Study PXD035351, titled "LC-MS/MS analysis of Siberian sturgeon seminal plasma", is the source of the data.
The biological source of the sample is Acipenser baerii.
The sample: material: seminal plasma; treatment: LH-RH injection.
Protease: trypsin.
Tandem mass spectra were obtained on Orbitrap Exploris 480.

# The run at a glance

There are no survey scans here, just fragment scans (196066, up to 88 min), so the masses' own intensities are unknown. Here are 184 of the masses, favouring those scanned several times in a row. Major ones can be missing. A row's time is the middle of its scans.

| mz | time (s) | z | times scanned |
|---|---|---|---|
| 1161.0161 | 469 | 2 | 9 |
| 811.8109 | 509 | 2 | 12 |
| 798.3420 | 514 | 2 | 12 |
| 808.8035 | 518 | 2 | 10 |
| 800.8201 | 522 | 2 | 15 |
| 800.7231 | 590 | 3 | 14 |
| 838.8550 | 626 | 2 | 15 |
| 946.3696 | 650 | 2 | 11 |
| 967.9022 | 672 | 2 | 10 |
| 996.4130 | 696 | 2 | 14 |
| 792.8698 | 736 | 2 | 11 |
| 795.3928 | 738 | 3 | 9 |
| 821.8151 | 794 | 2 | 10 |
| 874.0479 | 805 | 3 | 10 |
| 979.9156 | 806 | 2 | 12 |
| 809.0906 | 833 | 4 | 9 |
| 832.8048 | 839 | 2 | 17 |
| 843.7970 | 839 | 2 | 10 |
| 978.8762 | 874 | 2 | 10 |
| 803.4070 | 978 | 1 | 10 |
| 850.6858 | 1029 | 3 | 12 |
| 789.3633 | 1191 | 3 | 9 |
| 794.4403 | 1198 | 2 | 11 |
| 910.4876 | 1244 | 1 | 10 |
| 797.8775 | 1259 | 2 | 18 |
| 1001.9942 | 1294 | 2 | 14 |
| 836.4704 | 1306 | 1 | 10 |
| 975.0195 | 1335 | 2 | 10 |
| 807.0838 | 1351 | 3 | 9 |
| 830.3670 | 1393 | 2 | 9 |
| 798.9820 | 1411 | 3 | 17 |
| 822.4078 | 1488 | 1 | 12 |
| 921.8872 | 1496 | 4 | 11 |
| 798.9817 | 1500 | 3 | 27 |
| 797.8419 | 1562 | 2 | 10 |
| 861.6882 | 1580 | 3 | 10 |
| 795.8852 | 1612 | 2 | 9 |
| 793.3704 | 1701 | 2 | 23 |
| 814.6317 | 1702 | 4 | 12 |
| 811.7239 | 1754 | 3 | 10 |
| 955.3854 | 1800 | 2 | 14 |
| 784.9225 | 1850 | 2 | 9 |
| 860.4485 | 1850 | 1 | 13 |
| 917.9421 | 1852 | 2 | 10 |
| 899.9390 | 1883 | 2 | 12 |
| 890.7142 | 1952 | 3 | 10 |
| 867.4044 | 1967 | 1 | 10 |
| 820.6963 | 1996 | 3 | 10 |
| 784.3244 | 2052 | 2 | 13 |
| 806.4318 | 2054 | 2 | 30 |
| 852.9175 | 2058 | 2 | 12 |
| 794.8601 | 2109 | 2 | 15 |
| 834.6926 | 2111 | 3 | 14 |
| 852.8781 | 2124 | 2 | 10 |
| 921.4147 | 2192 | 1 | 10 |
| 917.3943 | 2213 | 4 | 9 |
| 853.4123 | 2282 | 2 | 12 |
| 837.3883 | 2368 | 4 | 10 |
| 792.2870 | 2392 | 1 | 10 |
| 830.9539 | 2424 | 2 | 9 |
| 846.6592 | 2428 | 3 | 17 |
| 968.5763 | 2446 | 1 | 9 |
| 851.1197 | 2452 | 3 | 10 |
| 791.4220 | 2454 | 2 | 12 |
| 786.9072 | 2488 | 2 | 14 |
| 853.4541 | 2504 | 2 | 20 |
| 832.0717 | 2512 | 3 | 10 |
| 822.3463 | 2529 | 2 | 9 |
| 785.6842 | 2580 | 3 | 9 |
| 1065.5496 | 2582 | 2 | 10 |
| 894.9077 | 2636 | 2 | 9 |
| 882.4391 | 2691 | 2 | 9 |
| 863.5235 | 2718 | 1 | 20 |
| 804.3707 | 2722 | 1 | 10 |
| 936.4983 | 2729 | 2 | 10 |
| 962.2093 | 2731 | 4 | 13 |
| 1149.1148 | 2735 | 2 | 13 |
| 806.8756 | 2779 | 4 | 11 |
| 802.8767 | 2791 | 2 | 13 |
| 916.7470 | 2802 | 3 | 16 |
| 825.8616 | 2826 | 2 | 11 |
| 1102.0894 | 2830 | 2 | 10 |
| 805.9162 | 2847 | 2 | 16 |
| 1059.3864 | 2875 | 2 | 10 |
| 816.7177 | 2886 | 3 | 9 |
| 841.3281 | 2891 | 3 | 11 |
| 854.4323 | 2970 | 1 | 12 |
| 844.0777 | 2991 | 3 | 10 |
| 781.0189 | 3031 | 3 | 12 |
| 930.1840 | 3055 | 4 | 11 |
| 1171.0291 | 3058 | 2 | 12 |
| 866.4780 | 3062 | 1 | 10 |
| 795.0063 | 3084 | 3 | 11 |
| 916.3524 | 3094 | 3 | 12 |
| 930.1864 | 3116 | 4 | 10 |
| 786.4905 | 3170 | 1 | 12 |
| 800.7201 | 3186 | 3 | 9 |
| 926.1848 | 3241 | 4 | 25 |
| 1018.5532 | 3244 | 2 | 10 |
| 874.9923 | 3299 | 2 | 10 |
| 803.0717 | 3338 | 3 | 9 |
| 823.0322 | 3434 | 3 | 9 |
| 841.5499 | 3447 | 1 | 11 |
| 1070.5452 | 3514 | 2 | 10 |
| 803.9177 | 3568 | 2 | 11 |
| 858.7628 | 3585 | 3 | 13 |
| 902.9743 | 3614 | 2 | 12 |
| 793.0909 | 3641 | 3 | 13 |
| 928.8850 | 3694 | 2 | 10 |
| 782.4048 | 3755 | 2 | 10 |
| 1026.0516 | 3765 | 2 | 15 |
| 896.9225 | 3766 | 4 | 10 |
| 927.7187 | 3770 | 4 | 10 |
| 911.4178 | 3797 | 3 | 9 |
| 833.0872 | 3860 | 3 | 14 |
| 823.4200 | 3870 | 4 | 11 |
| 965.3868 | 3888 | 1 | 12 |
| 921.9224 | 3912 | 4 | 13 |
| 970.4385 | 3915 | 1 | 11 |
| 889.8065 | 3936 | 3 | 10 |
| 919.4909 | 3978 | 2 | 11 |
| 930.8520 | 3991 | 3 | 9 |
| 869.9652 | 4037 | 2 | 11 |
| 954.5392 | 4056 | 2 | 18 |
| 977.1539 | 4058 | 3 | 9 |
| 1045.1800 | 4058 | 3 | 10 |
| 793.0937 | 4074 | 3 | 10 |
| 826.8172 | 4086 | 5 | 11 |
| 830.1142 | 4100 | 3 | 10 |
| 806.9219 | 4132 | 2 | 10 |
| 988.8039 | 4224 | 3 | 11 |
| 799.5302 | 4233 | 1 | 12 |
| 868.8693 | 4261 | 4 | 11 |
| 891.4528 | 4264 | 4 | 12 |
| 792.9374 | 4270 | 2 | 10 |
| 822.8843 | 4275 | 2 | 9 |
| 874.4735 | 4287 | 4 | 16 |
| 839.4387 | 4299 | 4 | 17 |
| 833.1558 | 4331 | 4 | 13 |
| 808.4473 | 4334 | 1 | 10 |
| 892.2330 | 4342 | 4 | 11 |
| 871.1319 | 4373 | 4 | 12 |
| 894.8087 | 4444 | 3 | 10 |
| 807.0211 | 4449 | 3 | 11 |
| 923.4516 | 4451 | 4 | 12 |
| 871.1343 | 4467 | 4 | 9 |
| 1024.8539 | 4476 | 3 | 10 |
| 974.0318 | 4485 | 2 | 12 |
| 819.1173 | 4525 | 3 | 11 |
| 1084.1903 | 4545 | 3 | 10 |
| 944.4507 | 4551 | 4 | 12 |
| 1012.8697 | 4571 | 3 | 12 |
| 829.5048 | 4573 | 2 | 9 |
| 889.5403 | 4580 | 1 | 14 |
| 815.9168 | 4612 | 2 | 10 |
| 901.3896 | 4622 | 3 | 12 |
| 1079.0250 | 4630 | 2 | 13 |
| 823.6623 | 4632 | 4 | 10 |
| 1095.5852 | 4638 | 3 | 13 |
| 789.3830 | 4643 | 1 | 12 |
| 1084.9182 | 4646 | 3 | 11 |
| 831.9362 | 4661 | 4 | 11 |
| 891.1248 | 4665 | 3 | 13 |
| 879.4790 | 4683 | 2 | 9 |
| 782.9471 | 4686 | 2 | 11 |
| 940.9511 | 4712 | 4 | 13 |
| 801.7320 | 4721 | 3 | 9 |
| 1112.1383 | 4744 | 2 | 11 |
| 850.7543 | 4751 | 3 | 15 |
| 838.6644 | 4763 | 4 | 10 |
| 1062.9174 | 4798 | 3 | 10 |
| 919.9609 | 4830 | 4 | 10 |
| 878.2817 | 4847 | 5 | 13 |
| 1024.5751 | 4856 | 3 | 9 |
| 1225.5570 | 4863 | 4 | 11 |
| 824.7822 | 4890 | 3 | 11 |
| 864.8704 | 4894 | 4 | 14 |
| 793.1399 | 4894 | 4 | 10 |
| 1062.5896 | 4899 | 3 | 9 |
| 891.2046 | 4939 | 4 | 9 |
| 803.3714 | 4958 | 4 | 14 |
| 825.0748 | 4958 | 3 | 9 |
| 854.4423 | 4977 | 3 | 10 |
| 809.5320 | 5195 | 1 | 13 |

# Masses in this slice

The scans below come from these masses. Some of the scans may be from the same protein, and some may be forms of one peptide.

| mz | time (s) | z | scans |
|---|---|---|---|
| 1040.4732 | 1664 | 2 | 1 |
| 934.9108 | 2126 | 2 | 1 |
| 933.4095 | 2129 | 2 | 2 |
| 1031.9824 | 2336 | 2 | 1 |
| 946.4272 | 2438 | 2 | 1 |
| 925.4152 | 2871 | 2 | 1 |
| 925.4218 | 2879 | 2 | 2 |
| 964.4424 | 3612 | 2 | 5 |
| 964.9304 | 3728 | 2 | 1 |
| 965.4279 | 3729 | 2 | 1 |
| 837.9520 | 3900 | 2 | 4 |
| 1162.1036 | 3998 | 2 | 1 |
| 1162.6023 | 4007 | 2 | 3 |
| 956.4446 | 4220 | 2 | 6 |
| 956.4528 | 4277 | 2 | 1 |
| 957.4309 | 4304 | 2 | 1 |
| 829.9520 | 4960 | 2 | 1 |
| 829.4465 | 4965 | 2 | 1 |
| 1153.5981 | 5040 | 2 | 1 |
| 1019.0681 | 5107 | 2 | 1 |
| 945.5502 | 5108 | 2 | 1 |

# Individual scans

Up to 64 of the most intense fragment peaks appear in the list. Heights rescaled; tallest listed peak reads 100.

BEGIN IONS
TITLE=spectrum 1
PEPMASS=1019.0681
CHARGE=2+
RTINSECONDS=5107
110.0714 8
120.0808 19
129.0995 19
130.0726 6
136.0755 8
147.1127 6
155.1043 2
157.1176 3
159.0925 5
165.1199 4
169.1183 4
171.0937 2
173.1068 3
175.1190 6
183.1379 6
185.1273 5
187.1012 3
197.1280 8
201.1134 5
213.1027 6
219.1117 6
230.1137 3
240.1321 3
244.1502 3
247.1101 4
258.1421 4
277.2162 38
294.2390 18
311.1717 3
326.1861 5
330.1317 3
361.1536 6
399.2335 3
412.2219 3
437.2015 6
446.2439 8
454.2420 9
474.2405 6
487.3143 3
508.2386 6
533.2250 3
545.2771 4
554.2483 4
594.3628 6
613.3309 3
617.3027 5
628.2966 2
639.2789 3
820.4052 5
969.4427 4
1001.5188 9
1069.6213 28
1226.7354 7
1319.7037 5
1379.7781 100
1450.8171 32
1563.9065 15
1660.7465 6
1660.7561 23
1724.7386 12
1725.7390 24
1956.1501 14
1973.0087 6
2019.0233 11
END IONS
Fragment ions:
y1+: 175.1190
y9+: 1069.6213
y12+: 1379.7781
y13+: 1450.8171
y14+: 1563.9065
b2+: 247.1101
b4+: 361.1536
b5+: 474.2405
b3-CH4SO+: 240.1321
b7-CH4SO+: 594.3628
a5+: 446.2439
int(PNV): 311.1717
immonium W: 159.0925
Call: M[Oxidation]VGGLLAPNVPWQALVSLR (prob. 90%)
From: Haptoglobin (EOD39_4863, A0A444UGK7, Acipenser ruthenus)

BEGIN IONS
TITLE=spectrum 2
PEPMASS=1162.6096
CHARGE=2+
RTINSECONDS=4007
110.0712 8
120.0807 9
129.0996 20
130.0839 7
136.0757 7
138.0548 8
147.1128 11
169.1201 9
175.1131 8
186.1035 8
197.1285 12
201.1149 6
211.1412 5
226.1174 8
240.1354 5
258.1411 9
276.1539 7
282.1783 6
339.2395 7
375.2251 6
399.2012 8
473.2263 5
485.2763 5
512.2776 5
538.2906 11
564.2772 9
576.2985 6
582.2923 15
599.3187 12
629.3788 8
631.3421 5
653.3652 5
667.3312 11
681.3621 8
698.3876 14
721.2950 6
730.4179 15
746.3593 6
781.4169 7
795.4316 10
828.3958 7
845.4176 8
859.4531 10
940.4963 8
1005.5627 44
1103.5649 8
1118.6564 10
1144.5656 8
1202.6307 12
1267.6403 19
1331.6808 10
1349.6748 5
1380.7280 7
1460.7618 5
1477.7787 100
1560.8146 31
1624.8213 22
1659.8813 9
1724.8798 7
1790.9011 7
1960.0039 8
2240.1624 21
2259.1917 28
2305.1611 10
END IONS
Fragment ions:
y1+: 147.1128
y2+: 276.1539
y3+: 375.2251
y4+: 538.2906
y5+: 667.3312
y6+: 795.4316
y8+: 1005.5627
y9+: 1118.6564
y10+: 1267.6403
y11+: 1380.7280
y12+: 1477.7787
y13+: 1624.8213
b5+: 485.2763
b6+: 599.3187
b7+: 698.3876
b8+: 845.4176
y1-NH3+: 130.0839
y2-H2O+: 258.1411
y12-NH3+: 1460.7618
y13-CH4SO+: 1560.8146
y14-CH4SO+: 1659.8813
y19-NH3++: 1103.5649
b3-H2O+: 282.1783
b6-NH3+: 582.2923
b7-NH3+: 681.3621
b8-CH4SO+: 781.4169
b8-NH3+: 828.3958
int(PLK): 339.2395
int(GQNV): 399.2012
int(PIC[Methylthio]L): 473.2263
int(PLKEY): 631.3421
int(PLKEYV): 730.4179
immonium Y: 136.0757
Call: VSLGQNVM[Oxidation]PIC[Methylthio]LPLKEYVEK picked at isotope +2 (prob. 99%)
From: Haptoglobin (EOD39_4863, A0A444UGK7, Acipenser ruthenus)

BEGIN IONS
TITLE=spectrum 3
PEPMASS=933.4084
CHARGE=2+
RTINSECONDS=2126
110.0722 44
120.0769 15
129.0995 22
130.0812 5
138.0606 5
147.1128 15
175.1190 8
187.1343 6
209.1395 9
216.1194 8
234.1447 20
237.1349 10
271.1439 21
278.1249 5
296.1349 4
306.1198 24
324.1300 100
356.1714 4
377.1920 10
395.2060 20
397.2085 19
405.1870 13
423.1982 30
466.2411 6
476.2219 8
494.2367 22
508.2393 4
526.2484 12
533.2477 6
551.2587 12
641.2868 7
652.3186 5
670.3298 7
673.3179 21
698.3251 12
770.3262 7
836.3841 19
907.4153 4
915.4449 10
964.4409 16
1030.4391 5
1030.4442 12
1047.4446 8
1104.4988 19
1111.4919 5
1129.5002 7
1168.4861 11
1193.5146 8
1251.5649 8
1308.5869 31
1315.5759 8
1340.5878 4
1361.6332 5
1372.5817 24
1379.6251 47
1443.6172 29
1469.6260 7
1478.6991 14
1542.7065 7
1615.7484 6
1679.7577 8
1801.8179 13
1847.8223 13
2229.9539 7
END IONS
Fragment ions:
y1+: 147.1128
y2+: 234.1447
y3+: 397.2085
y4+: 526.2484
y5+: 673.3179
y6+: 836.3841
y7+: 907.4153
y8+: 964.4409
y9+: 1111.4919
y10+: 1168.4861
y11+: 1315.5759
y12+: 1372.5817
y13+: 1443.6172
y14+: 1542.7065
y15+: 1679.7577
b3+: 324.1300
b4+: 423.1982
b5+: 494.2367
b6+: 551.2587
b7+: 698.3251
b11+: 1030.4391
b12+: 1193.5146
b13+: 1340.5878
b14+: 1469.6260
y4-H2O+: 508.2393
y10-CH4SO+: 1104.4988
y11-CH4SO+: 1251.5649
y12-CH4SO+: 1308.5869
y13-CH4SO+: 1379.6251
y14-CH4SO+: 1478.6991
y15-CH4SO+: 1615.7484
b3-H2O+: 306.1198
b4-H2O+: 405.1870
b5-H2O+: 476.2219
b6-H2O+: 533.2477
b12-CH4SO+: 1129.5002
a3+: 296.1349
a4+: 395.2060
a5+: 466.2411
a7+: 670.3298
int(HV-CO): 209.1395
int(HV): 237.1349
immonium H: 110.0722
Call: EGHVAGFGM[Oxidation]GAYFEYSK (prob. 99%)
From: Haptoglobin (EOD39_4863, A0A444UGK7, Acipenser ruthenus)

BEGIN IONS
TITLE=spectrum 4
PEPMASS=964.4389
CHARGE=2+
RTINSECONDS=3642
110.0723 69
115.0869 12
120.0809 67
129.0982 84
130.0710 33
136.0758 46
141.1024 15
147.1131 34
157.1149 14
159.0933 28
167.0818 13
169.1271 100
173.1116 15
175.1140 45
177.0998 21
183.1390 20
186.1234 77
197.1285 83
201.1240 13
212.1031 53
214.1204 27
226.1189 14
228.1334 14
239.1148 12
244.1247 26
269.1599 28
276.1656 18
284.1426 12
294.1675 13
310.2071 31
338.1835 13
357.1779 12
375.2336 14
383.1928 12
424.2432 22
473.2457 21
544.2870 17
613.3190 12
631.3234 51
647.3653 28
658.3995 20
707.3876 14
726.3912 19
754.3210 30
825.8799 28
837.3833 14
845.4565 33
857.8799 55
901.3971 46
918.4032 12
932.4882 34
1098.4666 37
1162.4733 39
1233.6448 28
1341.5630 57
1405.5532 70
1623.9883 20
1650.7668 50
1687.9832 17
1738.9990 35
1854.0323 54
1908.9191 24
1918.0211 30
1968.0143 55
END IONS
Fragment ions:
y2+: 276.1656
y3+: 375.2336
y6+: 754.3210
y7+: 901.3971
y9+: 1162.4733
y11+: 1405.5532
y14++: 857.8799
b2+: 214.1204
y9-CH4SO+: 1098.4666
y11-CH4SO+: 1341.5630
y14-CH4SO+: 1650.7668
y14-CH4SO++: 825.8799
a2+: 186.1234
int(LNE): 357.1779
immonium F: 120.0809
Call: NVPVLNENM[Oxidation]FC[Methylthio]TEVTR (prob. 90%)
From: Haptoglobin (EOD39_4863, A0A444UGK7, Acipenser ruthenus)

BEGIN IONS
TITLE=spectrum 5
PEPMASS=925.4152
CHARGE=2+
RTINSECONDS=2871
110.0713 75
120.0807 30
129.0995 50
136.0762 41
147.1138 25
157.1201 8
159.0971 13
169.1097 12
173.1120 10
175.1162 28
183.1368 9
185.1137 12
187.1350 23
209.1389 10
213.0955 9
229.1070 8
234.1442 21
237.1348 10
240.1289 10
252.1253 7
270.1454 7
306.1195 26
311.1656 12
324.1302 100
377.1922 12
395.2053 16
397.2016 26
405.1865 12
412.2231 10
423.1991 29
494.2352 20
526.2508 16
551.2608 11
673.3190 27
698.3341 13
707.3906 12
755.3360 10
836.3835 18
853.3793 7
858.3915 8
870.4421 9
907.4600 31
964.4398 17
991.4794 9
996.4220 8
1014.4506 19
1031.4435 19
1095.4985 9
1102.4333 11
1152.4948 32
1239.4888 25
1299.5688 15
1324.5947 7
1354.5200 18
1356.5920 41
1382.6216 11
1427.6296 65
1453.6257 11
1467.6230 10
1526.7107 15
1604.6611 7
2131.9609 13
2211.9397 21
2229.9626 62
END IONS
Compared with scan 3, this peptide measures about 15.99 Da lighter. Recurring here: scan 3's b7+, y1+, y2+, y3+, y4+, y5+, y6+ and y8+. Shifted by that mass: that scan's b11+ to 1014.4506, b13+ to 1324.5947, b14+ to 1453.6257, y9+ to 1095.4985, y10+ to 1152.4948.
Fragment ions:
y1+: 147.1138
y2+: 234.1442
y3+: 397.2016
y4+: 526.2508
y5+: 673.3190
y6+: 836.3835
y8+: 964.4398
y9+: 1095.4985
y10+: 1152.4948
y11+: 1299.5688
y12+: 1356.5920
y13+: 1427.6296
y14+: 1526.7107
b3+: 324.1302
b4+: 423.1991
b5+: 494.2352
b6+: 551.2608
b7+: 698.3341
b8+: 755.3360
b11+: 1014.4506
b13+: 1324.5947
b14+: 1453.6257
b3-H2O+: 306.1195
b4-H2O+: 405.1865
b11-H2O+: 996.4220
a4+: 395.2053
int(HV-CO): 209.1389
int(HV): 237.1348
immonium H: 110.0713
immonium F: 120.0807
immonium Y: 136.0762
Call: EGHVAGFGMGAYFEYSK (prob. 99%)
From: Haptoglobin (EOD39_4863, A0A444UGK7, Acipenser ruthenus)

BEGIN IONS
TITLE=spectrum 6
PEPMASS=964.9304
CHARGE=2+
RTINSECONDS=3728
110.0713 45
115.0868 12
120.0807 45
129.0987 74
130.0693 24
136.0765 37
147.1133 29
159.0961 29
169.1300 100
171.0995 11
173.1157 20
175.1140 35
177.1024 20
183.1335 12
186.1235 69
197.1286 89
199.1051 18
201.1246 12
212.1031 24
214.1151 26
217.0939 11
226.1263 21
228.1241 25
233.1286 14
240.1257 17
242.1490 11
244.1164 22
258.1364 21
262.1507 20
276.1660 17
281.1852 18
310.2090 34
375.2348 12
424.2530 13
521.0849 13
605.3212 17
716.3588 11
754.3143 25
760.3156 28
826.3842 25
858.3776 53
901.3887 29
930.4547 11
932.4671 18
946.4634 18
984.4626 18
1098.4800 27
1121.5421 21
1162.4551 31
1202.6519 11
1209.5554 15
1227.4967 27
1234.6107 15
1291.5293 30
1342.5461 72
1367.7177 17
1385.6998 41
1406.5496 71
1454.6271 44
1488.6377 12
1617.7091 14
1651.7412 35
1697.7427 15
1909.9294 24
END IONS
Against scan 4, this peptide measures about 0.98 Da heavier. Shared peaks include scan 4's b2+, y2+, y3+, y6+, y7+ and y9+. Shifted by that mass, divided by the ion's charge: scan 4's y11+ to 1406.5496, y14++ to 858.3776.
Fragment ions:
y2+: 276.1660
y3+: 375.2348
y5+: 605.3212
y6+: 754.3143
y7+: 901.3887
y9+: 1162.4551
y10+: 1291.5293
y11+: 1406.5496
y12++: 760.3156
y14++: 858.3776
b2+: 214.1151
y11-CH4SO+: 1342.5461
y14-CH4SO+: 1651.7412
y14-H2O+: 1697.7427
a2+: 186.1235
int(PVL): 310.2090
immonium F: 120.0807
Call: NVPVLN[Deamidated]ENM[Oxidation]FC[Methylthio]TEVTR (prob. 98%)
From: Haptoglobin (EOD39_4863, A0A444UGK7, Acipenser ruthenus)

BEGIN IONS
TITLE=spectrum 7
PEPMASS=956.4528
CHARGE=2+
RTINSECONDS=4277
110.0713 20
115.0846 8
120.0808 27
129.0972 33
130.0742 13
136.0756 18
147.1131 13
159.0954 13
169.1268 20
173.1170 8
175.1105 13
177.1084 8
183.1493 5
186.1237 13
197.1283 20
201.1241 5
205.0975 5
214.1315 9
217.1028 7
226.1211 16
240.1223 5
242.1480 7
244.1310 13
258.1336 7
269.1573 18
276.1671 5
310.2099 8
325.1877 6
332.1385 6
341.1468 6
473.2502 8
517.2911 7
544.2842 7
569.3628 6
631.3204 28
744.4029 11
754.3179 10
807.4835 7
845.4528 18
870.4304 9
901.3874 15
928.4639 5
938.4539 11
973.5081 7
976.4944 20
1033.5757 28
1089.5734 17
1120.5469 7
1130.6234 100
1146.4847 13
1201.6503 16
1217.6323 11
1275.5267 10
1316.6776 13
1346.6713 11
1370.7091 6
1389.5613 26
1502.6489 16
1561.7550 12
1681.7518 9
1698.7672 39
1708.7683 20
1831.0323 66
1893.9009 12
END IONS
Against scan 4, the neutral mass is about 15.97 Da lighter. The peaks in common include scan 4's y2+, y6+ and y7+. Moved by the same mass: scan 4's y9+ to 1146.4847, y11+ to 1389.5613.
Fragment ions:
y2+: 276.1671
y6+: 754.3179
y7+: 901.3874
y9+: 1146.4847
y10+: 1275.5267
y11+: 1389.5613
y12+: 1502.6489
y14+: 1698.7672
y14-NH3+: 1681.7518
a2+: 186.1237
immonium F: 120.0808
Call: NVPVLNENMFC[Methylthio]TEVTR (prob. 90%)
From: Haptoglobin (EOD39_4863, A0A444UGK7, Acipenser ruthenus)

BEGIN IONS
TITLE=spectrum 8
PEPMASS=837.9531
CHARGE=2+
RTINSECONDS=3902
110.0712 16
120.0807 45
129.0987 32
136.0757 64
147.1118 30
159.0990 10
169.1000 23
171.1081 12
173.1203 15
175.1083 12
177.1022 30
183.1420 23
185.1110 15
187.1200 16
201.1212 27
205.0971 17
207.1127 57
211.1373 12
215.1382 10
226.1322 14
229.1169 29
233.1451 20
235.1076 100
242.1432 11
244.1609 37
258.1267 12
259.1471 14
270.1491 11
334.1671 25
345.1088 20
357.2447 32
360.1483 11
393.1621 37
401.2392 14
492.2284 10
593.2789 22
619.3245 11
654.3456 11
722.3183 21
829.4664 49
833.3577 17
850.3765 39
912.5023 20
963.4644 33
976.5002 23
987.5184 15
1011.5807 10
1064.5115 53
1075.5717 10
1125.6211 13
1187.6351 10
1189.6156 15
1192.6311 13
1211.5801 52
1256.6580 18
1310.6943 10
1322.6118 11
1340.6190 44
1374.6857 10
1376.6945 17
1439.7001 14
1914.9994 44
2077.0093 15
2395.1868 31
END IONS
Fragment ions:
y1+: 147.1118
y3+: 357.2447
y5+: 619.3245
y7+: 829.4664
y8+: 976.5002
y9+: 1075.5717
y10+: 1189.6156
y12+: 1374.6857
y8-CH4SO+: 912.5023
y12-CH4SO+: 1310.6943
b2-H2O+: 169.1000
Call: VSLGQNVM[Oxidation]PIC[Methylthio]LPLK picked at isotope +1 (prob. 90%)
From: Haptoglobin (EOD39_4863, A0A444UGK7, Acipenser ruthenus)

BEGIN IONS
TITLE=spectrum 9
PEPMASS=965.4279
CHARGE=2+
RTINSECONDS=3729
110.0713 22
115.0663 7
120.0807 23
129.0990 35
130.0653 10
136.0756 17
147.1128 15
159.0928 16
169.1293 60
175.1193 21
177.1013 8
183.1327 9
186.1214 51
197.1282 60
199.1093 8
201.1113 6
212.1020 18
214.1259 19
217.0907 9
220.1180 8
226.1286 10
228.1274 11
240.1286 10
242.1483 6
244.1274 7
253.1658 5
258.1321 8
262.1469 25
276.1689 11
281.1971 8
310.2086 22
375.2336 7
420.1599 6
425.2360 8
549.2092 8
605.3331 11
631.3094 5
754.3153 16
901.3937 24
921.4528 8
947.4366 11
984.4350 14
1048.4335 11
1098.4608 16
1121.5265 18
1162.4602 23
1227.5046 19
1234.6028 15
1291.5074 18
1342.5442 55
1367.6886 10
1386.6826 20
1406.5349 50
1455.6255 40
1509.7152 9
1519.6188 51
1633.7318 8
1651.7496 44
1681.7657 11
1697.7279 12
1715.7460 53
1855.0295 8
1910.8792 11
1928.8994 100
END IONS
Fragment ions:
y1+: 175.1193
y2+: 276.1689
y3+: 375.2336
y5+: 605.3331
y6+: 754.3153
y7+: 901.3937
y8+: 1048.4335
y9+: 1162.4602
y10+: 1291.5074
y11+: 1406.5349
y12+: 1519.6188
y14+: 1715.7460
y10-CH4SO+: 1227.5046
y11-CH4SO+: 1342.5442
y12-CH4SO+: 1455.6255
y14-CH4SO+: 1651.7496
y14-H2O+: 1697.7279
a2+: 186.1214
int(PVLN[Deamidated]): 425.2360
immonium F: 120.0807
Call: NVPVLN[Deamidated]ENM[Oxidation]FC[Methylthio]TEVTR picked at isotope +1 (prob. 75%); or N[Deamidated]VPVLN[Deamidated]ENM[Oxidation]FC[Methylthio]TEVTR (prob. 10%)
A deamidated peptide is hard to tell from a heavier isotope of the unmodified one.
From: Haptoglobin (EOD39_4863, A0A444UGK7, Acipenser ruthenus)

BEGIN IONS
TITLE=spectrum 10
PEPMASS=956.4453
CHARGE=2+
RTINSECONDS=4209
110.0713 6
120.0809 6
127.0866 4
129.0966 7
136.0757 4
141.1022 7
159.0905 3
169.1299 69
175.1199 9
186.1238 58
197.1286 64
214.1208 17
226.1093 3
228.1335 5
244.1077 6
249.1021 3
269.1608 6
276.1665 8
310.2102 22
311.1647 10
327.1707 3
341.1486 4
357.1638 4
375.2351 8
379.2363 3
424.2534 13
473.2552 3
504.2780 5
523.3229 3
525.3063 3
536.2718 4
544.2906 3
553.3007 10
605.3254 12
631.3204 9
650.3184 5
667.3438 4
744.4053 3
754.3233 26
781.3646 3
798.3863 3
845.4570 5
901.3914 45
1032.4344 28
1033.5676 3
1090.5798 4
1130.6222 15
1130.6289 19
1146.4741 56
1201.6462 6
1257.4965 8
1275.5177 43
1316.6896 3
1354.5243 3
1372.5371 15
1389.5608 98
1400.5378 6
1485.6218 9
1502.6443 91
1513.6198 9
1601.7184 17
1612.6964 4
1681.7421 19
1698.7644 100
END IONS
The same precursor as scan 7. Recurring here: that scan's y2+, y6+, y7+, y9+, y10+, y11+, y12+ and y14+.
Fragment ions:
y1+: 175.1199
y2+: 276.1665
y3+: 375.2351
y4+: 504.2780
y5+: 605.3254
y6+: 754.3233
y7+: 901.3914
y8+: 1032.4344
y9+: 1146.4741
y10+: 1275.5177
y11+: 1389.5608
y12+: 1502.6443
y13+: 1601.7184
y14+: 1698.7644
b2+: 214.1208
b5+: 523.3229
y10-H2O+: 1257.4965
y11-NH3+: 1372.5371
y12-NH3+: 1485.6218
y14-NH3+: 1681.7421
a2+: 186.1238
int(VP): 197.1286
int(LN): 228.1335
int(PVL): 310.2102
int(PVLN): 424.2534
int(PVLNE): 553.3007
int(PVLNEN): 667.3438
immonium F: 120.0809
Call: NVPVLNENMFC[Methylthio]TEVTR (prob. 99%)
From: Haptoglobin (EOD39_4863, A0A444UGK7, Acipenser ruthenus)

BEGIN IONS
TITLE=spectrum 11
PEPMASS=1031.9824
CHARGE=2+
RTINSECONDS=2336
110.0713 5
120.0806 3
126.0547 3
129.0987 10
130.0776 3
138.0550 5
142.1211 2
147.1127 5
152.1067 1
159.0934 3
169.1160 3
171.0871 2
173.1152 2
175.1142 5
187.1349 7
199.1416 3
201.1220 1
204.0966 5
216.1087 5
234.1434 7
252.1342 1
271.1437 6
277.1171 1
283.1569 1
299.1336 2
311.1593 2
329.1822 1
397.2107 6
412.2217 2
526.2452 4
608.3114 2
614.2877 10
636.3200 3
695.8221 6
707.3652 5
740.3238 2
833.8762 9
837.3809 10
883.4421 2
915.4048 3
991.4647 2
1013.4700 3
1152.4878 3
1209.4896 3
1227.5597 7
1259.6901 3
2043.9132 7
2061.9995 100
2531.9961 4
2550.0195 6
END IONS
Against scan 5, this peptide measures about 213.13 Da heavier. Shared peaks include scan 5's y1+, y2+, y3+, y4+ and y10+. Shifted by that mass: that scan's b4+ to 636.3200 (b6+ here), b5+ to 707.3652 (b7+ here), b11+ to 1227.5597 (b13+ here).
Fragment ions:
y1+: 147.1127
y2+: 234.1434
y3+: 397.2107
y4+: 526.2452
y10+: 1152.4878
b6+: 636.3200
b7+: 707.3652
b13+: 1227.5597
b13++: 614.2877
b14++: 695.8221
b16++: 833.8762
b17++: 915.4048
immonium H: 110.0713
immonium F: 120.0806
Call: GREGHVAGFGMGAYFEYSK (prob. 99%)
From: Haptoglobin (EOD39_4863, A0A444UGK7, Acipenser ruthenus)

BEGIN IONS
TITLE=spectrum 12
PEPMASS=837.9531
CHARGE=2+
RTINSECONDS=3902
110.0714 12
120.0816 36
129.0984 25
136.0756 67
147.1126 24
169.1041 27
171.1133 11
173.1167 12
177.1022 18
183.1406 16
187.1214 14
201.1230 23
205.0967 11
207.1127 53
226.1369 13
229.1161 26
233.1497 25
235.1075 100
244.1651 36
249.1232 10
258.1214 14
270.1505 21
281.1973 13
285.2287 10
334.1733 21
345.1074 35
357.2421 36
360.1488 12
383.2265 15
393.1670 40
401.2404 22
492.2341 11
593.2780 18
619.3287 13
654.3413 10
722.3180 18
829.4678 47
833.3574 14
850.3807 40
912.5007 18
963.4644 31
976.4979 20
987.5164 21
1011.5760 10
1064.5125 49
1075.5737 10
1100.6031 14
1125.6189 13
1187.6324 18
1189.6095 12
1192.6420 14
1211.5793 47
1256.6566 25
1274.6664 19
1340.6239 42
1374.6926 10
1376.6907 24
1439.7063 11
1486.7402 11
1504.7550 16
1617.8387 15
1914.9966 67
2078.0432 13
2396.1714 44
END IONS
Fragment ions:
y1+: 147.1126
y5+: 619.3287
y7+: 829.4678
y8+: 976.4979
y9+: 1075.5737
y10+: 1189.6095
y12+: 1374.6926
y8-CH4SO+: 912.5007
y9-CH4SO+: 1011.5760
y10-CH4SO+: 1125.6189
Call: VSLGQNVM[Oxidation]PIC[Methylthio]LPLK picked at isotope +1 (prob. 90%)
From: Haptoglobin (EOD39_4863, A0A444UGK7, Acipenser ruthenus)

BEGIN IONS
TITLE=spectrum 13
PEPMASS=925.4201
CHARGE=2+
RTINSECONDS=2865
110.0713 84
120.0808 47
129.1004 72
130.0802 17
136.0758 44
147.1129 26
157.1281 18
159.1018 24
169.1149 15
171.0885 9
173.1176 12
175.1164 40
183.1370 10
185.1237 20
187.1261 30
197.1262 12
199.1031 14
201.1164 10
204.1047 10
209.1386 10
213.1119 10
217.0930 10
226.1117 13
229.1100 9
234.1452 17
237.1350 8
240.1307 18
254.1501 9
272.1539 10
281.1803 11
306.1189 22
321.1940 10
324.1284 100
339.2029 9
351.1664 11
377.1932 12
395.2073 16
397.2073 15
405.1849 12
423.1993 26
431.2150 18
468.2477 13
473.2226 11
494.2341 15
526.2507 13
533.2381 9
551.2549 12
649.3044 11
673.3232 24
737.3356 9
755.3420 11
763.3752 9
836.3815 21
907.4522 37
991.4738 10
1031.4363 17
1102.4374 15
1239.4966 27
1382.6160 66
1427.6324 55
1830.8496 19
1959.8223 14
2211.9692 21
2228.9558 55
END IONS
The same precursor as scan 5 and at about the same time. The peaks in common include that scan's b8+, y1+, y2+, y3+, y4+, y5+, y6+ and y13+.
Fragment ions:
y1+: 147.1129
y2+: 234.1452
y3+: 397.2073
y4+: 526.2507
y5+: 673.3232
y6+: 836.3815
y13+: 1427.6324
b3+: 324.1284
b4+: 423.1993
b5+: 494.2341
b6+: 551.2549
b8+: 755.3420
b3-H2O+: 306.1189
b4-H2O+: 405.1849
b6-H2O+: 533.2381
b8-H2O+: 737.3356
int(HV-CO): 209.1386
int(HV): 237.1350
immonium H: 110.0713
immonium F: 120.0808
immonium Y: 136.0758
Call: EGHVAGFGMGAYFEYSK (prob. 99%)
From: Haptoglobin (EOD39_4863, A0A444UGK7, Acipenser ruthenus)

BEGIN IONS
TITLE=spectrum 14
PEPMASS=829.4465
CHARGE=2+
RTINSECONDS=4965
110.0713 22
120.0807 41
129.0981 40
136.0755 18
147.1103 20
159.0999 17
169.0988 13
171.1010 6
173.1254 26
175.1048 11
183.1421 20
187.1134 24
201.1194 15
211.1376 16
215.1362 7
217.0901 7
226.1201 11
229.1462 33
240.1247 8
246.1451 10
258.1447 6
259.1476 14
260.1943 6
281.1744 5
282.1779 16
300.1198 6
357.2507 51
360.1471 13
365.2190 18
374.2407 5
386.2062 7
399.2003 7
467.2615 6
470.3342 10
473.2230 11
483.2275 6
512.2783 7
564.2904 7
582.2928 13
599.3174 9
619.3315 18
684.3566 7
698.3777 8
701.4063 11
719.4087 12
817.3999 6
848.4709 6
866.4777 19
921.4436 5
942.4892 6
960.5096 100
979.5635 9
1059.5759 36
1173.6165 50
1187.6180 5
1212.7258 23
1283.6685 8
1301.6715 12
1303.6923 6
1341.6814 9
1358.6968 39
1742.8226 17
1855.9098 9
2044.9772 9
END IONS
Fragment ions:
y1+: 147.1103
y2+: 260.1943
y3+: 357.2507
y4+: 470.3342
y5+: 619.3315
y8+: 960.5096
y9+: 1059.5759
y10+: 1173.6165
y11+: 1301.6715
y12+: 1358.6968
b6+: 599.3174
b7+: 698.3777
y12-NH3+: 1341.6814
b2-H2O+: 169.0988
b3-H2O+: 282.1779
b5-H2O+: 467.2615
b6-NH3+: 582.2928
int(SLG): 258.1447
int(SLGQ): 386.2062
int(GQNV): 399.2003
int(PIC[Methylthio]L): 473.2230
Call: VSLGQNVMPIC[Methylthio]LPLK (prob. 99%)
From: Haptoglobin (EOD39_4863, A0A444UGK7, Acipenser ruthenus)

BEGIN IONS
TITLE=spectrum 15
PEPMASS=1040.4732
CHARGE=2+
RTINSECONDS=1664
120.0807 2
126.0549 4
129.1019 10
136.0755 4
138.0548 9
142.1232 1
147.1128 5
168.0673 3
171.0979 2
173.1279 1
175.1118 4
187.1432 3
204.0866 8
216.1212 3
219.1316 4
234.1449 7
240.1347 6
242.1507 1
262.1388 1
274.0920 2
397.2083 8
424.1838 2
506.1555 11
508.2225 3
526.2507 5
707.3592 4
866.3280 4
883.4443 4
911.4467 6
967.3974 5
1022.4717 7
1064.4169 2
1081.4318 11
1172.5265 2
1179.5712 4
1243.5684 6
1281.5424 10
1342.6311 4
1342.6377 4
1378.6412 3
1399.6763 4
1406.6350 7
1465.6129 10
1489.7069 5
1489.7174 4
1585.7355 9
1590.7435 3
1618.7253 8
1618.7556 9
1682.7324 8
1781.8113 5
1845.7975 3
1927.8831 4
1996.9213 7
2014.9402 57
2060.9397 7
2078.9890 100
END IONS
Fragment ions:
y1+: 147.1128
y2+: 234.1449
y3+: 397.2083
y4+: 526.2507
b7+: 707.3592
b9+: 911.4467
b12+: 1172.5265
b13+: 1243.5684
b14+: 1406.6350
b16+: 1682.7324
b17+: 1845.7975
y1-H2O+: 129.1019
b13-CH4SO+: 1179.5712
b14-CH4SO+: 1342.6311
b15-CH4SO+: 1489.7069
b17-CH4SO+: 1781.8113
a14+: 1378.6412
immonium F: 120.0807
immonium Y: 136.0755
Call: GREGHVAGFGM[Oxidation]GAYFEYSK picked at isotope +1 (prob. 99%)
From: Haptoglobin (EOD39_4863, A0A444UGK7, Acipenser ruthenus)

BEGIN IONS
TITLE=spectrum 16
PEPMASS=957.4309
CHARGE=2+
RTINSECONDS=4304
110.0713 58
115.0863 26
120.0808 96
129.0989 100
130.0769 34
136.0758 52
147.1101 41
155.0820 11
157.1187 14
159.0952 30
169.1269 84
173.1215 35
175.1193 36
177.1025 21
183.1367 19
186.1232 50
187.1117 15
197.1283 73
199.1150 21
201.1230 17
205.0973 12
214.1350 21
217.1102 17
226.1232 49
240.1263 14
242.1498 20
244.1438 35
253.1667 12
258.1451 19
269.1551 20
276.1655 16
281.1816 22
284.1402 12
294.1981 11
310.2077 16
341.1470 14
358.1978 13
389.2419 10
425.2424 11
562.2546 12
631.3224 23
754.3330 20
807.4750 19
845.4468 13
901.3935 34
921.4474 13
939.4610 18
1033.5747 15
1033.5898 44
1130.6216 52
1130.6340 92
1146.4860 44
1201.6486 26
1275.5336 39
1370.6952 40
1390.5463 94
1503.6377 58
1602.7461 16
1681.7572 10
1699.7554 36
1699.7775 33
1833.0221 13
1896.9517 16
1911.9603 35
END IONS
Fragment ions:
y1+: 175.1193
y2+: 276.1655
y6+: 754.3330
y7+: 901.3935
a2+: 186.1232
immonium F: 120.0808
Call: NVPVVNENM[Oxidation]FC[Methylthio]TEVTR (prob. 45%); or NVP[Oxidation]VVNENMFC[Methylthio]TEVTR (prob. 10%); or something unlisted (prob. 45%)
The site of the modification is ambiguous.
From: a variant or close relative of Haptoglobin (EOD39_4863, A0A444UGK7, Acipenser ruthenus), if the peptide is right

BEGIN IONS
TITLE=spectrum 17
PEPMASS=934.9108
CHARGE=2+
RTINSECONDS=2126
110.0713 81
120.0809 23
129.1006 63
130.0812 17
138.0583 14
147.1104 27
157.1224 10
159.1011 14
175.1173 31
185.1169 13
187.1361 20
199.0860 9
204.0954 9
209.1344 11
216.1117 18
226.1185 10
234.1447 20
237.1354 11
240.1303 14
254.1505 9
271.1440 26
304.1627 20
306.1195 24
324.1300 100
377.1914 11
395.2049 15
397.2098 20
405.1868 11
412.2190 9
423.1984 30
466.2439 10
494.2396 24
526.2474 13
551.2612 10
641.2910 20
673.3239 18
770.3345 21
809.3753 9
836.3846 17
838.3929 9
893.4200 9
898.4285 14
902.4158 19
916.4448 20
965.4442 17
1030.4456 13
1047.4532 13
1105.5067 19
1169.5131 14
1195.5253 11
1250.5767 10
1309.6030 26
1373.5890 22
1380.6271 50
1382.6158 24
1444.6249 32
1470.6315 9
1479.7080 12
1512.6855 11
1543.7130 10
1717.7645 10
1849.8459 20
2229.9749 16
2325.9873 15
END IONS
Fragment ions:
y1+: 147.1104
y2+: 234.1447
y3+: 397.2098
y4+: 526.2474
y5+: 673.3239
y6+: 836.3846
b3+: 324.1300
b4+: 423.1984
b5+: 494.2396
b6+: 551.2612
b11+: 1030.4456
b3-H2O+: 306.1195
b4-H2O+: 405.1868
a4+: 395.2049
a5+: 466.2439
immonium H: 110.0713
immonium F: 120.0809
Call: EGHVAGFGM[Oxidation]GAYFEYSK picked at isotope +3 (prob. 99%)
From: Haptoglobin (EOD39_4863, A0A444UGK7, Acipenser ruthenus)

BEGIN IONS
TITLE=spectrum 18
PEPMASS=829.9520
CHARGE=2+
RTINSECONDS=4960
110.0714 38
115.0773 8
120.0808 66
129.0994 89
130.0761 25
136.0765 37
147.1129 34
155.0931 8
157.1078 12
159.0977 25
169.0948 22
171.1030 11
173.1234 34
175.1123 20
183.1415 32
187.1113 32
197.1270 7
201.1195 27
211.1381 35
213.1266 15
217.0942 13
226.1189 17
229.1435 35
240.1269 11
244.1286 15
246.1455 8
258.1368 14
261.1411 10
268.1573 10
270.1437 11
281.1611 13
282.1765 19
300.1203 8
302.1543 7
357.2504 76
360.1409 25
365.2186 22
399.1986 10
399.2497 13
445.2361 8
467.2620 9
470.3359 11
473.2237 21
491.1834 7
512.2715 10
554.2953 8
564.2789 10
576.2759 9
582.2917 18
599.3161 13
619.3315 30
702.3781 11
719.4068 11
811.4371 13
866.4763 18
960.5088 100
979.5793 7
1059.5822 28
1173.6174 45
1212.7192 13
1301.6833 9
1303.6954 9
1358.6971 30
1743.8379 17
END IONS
Fragment ions:
y1+: 147.1129
y3+: 357.2504
y4+: 470.3359
y5+: 619.3315
y8+: 960.5088
y9+: 1059.5822
y10+: 1173.6174
y11+: 1301.6833
y12+: 1358.6971
b2+: 187.1113
b6+: 599.3161
b2-H2O+: 169.0948
b5-H2O+: 467.2620
b6-NH3+: 582.2917
int(PIC[Methylthio]): 360.1409
int(GQNV): 399.1986
int(PIC[Methylthio]L): 473.2237
int(MPIC[Methylthio]): 491.1834
Call: VSLGQNVMPIC[Methylthio]LPLK picked at isotope +1 (prob. 99%)
From: Haptoglobin (EOD39_4863, A0A444UGK7, Acipenser ruthenus)

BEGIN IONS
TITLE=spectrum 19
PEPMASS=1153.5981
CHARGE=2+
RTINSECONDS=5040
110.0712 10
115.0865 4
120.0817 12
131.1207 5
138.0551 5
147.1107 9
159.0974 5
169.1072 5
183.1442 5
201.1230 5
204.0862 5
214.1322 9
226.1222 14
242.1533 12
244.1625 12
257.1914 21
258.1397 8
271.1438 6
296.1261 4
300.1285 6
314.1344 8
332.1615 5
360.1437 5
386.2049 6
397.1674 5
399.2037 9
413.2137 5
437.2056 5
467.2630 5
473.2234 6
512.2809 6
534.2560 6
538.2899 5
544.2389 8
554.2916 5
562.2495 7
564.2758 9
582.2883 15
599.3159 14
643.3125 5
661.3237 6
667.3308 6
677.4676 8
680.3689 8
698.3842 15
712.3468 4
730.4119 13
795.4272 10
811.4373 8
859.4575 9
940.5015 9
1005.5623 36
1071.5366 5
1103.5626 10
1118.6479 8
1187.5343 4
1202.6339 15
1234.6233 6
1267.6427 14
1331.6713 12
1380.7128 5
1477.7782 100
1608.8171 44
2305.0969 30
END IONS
Compared with scan 14, this peptide measures about 648.30 Da heavier. The peaks in common include scan 14's b6+, b7+ and y1+. Moved by the same mass: that scan's y3+ to 1005.5623 (y8+ here), y4+ to 1118.6479 (y9+ here), y5+ to 1267.6427 (y10+ here), y8+ to 1608.8171 (y13+ here).
Fragment ions:
y1+: 147.1107
y4+: 538.2899
y5+: 667.3308
y6+: 795.4272
y8+: 1005.5623
y9+: 1118.6479
y10+: 1267.6427
y12+: 1477.7782
y13+: 1608.8171
b6+: 599.3159
b7+: 698.3842
b5-H2O+: 467.2630
b6-NH3+: 582.2883
b7-H2O+: 680.3689
b15-H2O++: 811.4373
b19-H2O++: 1071.5366
int(SL): 201.1230
int(GQN): 300.1285
int(PIC[Methylthio]): 360.1437
int(SLGQ): 386.2049
int(LGQN): 413.2137
int(PIC[Methylthio]L): 473.2234
int(PLKEYV): 730.4119
Call: VSLGQNVMPIC[Methylthio]LPLKEYVEK (prob. 99%)
From: Haptoglobin (EOD39_4863, A0A444UGK7, Acipenser ruthenus)

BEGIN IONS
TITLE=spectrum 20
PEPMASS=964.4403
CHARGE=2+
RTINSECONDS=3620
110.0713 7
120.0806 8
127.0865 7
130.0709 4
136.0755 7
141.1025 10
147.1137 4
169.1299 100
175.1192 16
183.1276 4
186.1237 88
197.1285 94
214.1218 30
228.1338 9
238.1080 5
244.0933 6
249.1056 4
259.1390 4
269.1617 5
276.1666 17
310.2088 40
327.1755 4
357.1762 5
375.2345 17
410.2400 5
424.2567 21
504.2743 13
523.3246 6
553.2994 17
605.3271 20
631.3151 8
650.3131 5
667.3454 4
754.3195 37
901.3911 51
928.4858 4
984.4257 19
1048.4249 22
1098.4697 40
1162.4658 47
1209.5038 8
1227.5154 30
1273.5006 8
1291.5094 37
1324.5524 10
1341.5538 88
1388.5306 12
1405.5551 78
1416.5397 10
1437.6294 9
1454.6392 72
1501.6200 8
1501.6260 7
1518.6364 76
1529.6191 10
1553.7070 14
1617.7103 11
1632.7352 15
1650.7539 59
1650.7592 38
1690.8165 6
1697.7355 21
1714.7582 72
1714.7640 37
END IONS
Same precursor as scan 4 and at about the same time. The peaks in common include scan 4's b2+, y2+, y3+, y6+, y7+, y9+ and y11+.
Fragment ions:
y1+: 175.1192
y2+: 276.1666
y3+: 375.2345
y4+: 504.2743
y5+: 605.3271
y6+: 754.3195
y7+: 901.3911
y8+: 1048.4249
y9+: 1162.4658
y10+: 1291.5094
y11+: 1405.5551
y12+: 1518.6364
y13+: 1617.7103
y14+: 1714.7582
b2+: 214.1218
b4+: 410.2400
b5+: 523.3246
y2-NH3+: 259.1390
y8-CH4SO+: 984.4257
y9-CH4SO+: 1098.4697
y10-CH4SO+: 1227.5154
y10-H2O+: 1273.5006
y11-CH4SO+: 1341.5538
y11-NH3+: 1388.5306
y12-CH4SO+: 1454.6392
y12-NH3+: 1501.6200
y13-CH4SO+: 1553.7070
y14-CH4SO+: 1650.7592
y14-NH3+: 1697.7355
a2+: 186.1237
int(VP): 197.1285
int(LN): 228.1338
int(NE): 244.0933
int(LNE): 357.1762
int(PVLN): 424.2567
int(PVLNE): 553.2994
int(PVLNEN): 667.3454
immonium F: 120.0806
Call: NVPVLNENM[Oxidation]FC[Methylthio]TEVTR (prob. 99%)
From: Haptoglobin (EOD39_4863, A0A444UGK7, Acipenser ruthenus)

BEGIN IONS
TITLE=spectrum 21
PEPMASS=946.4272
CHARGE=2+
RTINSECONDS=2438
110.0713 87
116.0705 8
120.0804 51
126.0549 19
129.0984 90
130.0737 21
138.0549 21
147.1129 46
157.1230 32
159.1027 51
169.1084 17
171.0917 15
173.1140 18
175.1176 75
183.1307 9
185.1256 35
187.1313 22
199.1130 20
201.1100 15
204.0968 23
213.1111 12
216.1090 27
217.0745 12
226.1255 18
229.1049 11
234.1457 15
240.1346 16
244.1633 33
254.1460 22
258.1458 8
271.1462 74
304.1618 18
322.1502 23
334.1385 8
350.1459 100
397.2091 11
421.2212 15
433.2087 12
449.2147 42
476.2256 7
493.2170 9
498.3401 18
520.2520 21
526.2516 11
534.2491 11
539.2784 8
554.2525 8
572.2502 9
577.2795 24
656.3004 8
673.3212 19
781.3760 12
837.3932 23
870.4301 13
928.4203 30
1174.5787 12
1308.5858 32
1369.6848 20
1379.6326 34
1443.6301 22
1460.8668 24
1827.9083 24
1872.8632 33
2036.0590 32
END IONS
Compared with scan 3, the neutral mass is about 26.04 Da heavier. The peaks in common include that scan's y1+, y2+, y3+, y4+, y5+ and y13+.
Fragment ions:
y1+: 147.1129
y2+: 234.1457
y3+: 397.2091
y4+: 526.2516
y5+: 673.3212
y13+: 1443.6301
b3+: 350.1459
b4+: 449.2147
b5+: 520.2520
b6+: 577.2795
b10++: 493.2170
y5-NH3+: 656.3004
y12-CH4SO+: 1308.5858
y13-CH4SO+: 1379.6326
a3+: 322.1502
a4+: 421.2212
immonium H: 110.0713
immonium F: 120.0804
Call: [Delta:H(2)C(2)]-EGHVAGFGM[Oxidation]GAYFEYSK (prob. 85%); or something unlisted (prob. 15%)
From: Haptoglobin (EOD39_4863, A0A444UGK7, Acipenser ruthenus)

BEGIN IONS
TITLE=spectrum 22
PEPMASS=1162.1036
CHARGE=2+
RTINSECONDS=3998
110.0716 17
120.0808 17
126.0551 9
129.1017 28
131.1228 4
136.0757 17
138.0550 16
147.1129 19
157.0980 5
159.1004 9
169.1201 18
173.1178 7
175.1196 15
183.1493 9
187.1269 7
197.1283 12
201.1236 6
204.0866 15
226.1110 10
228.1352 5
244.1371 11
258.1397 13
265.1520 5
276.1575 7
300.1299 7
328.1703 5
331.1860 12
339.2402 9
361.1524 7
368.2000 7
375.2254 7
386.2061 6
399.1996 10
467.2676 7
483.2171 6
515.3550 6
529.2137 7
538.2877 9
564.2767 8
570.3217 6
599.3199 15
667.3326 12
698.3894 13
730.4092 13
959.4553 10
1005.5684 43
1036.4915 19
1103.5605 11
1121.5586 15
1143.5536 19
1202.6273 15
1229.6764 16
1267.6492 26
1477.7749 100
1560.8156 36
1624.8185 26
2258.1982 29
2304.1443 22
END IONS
Fragment ions:
y1+: 147.1129
y2+: 276.1575
y3+: 375.2254
y4+: 538.2877
y5+: 667.3326
y8+: 1005.5684
y10+: 1267.6492
y12+: 1477.7749
y13+: 1624.8185
b6+: 599.3199
b7+: 698.3894
y1-H2O+: 129.1017
y2-H2O+: 258.1397
y13-CH4SO+: 1560.8156
y19-NH3++: 1103.5605
b5-H2O+: 467.2676
int(GQN): 300.1299
int(PLK): 339.2402
int(NVM[Oxidation]): 361.1524
int(SLGQ): 386.2061
int(GQNV): 399.1996
immonium Y: 136.0757
Call: VSLGQNVM[Oxidation]PIC[Methylthio]LPLKEYVEK picked at isotope +1 (prob. 99%)
From: Haptoglobin (EOD39_4863, A0A444UGK7, Acipenser ruthenus)

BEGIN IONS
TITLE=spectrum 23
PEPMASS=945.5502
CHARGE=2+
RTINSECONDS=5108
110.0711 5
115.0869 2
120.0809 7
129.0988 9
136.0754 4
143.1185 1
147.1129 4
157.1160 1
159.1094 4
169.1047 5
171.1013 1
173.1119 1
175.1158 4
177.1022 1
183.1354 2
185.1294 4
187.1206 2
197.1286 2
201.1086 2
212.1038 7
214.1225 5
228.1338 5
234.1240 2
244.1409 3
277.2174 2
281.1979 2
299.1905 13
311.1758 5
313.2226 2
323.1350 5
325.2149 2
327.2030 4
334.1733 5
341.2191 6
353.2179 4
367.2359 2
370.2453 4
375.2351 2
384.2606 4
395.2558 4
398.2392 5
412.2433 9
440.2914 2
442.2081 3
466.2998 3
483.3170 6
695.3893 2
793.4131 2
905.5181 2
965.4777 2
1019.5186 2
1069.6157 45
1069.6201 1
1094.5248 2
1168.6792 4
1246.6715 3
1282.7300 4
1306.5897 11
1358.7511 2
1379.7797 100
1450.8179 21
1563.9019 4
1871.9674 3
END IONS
Compared with scan 1, the neutral mass is about 147.04 Da lighter. Shared peaks include scan 1's y9+, y12+, y13+ and y14+. Shifted by that mass: that scan's b5+ to 327.2030 (b4+ here).
Fragment ions:
y3+: 375.2351
y9+: 1069.6157
y10+: 1168.6792
y11+: 1282.7300
y12+: 1379.7797
y13+: 1450.8179
y14+: 1563.9019
b4+: 327.2030
b5+: 440.2914
int(LA): 185.1294
int(VP): 197.1286
int(PN): 212.1038
int(GGL): 228.1338
int(GGLL): 341.2191
int(PWQALV): 695.3893
Call: VGGLLAPNVPWQALVSLR (prob. 99%)
From: Haptoglobin (EOD39_4863, A0A444UGK7, Acipenser ruthenus)

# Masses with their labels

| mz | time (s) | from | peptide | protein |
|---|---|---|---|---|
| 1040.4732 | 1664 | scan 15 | GREGHVAGFGM[Oxidation]GAYFEYSK picked at isotope +1 | Haptoglobin (A0A444UGK7) |
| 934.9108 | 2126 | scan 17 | EGHVAGFGM[Oxidation]GAYFEYSK picked at isotope +3 | Haptoglobin (A0A444UGK7) |
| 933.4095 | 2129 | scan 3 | EGHVAGFGM[Oxidation]GAYFEYSK | Haptoglobin (A0A444UGK7) |
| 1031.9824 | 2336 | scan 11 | GREGHVAGFGMGAYFEYSK | Haptoglobin (A0A444UGK7) |
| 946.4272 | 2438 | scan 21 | [Delta:H(2)C(2)]-EGHVAGFGM[Oxidation]GAYFEYSK | Haptoglobin (A0A444UGK7) |
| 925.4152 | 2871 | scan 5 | EGHVAGFGMGAYFEYSK | Haptoglobin (A0A444UGK7) |
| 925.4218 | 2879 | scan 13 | EGHVAGFGMGAYFEYSK | Haptoglobin (A0A444UGK7) |
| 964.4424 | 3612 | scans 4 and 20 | NVPVLNENM[Oxidation]FC[Methylthio]TEVTR | Haptoglobin (A0A444UGK7) |
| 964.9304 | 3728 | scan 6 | NVPVLN[Deamidated]ENM[Oxidation]FC[Methylthio]TEVTR | Haptoglobin (A0A444UGK7) |
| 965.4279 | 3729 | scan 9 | NVPVLN[Deamidated]ENM[Oxidation]FC[Methylthio]TEVTR picked at isotope +1 (uncertain) | Haptoglobin (A0A444UGK7) |
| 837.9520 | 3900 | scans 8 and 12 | VSLGQNVM[Oxidation]PIC[Methylthio]LPLK picked at isotope +1 | Haptoglobin (A0A444UGK7) |
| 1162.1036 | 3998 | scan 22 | VSLGQNVM[Oxidation]PIC[Methylthio]LPLKEYVEK picked at isotope +1 | Haptoglobin (A0A444UGK7) |
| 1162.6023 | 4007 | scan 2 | VSLGQNVM[Oxidation]PIC[Methylthio]LPLKEYVEK picked at isotope +2 | Haptoglobin (A0A444UGK7) |
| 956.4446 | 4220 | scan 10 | NVPVLNENMFC[Methylthio]TEVTR | Haptoglobin (A0A444UGK7) |
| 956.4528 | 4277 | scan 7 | NVPVLNENMFC[Methylthio]TEVTR | Haptoglobin (A0A444UGK7) |
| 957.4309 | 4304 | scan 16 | NVPVVNENM[Oxidation]FC[Methylthio]TEVTR (only a guess) | a variant or close relative of Haptoglobin (A0A444UGK7), if the peptide is right |
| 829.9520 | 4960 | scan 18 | VSLGQNVMPIC[Methylthio]LPLK picked at isotope +1 | Haptoglobin (A0A444UGK7) |
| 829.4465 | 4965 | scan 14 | VSLGQNVMPIC[Methylthio]LPLK | Haptoglobin (A0A444UGK7) |
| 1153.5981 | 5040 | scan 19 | VSLGQNVMPIC[Methylthio]LPLKEYVEK | Haptoglobin (A0A444UGK7) |
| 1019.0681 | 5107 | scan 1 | M[Oxidation]VGGLLAPNVPWQALVSLR | Haptoglobin (A0A444UGK7) |
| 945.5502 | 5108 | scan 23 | VGGLLAPNVPWQALVSLR | Haptoglobin (A0A444UGK7) |

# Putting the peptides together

- Scans 1, 2, 3, 4, 5, 6, 7, 8, 9, 10, 11, 12, 13, 14, 15, 17, 18, 19, 20, 21, 22 and 23: 7 peptides of Haptoglobin (EOD39_4863, A0A444UGK7, Acipenser ruthenus). These scans cover residues 1-19, 103-141 and 169-184 of its 245 residues. Scan 16 may belong here too.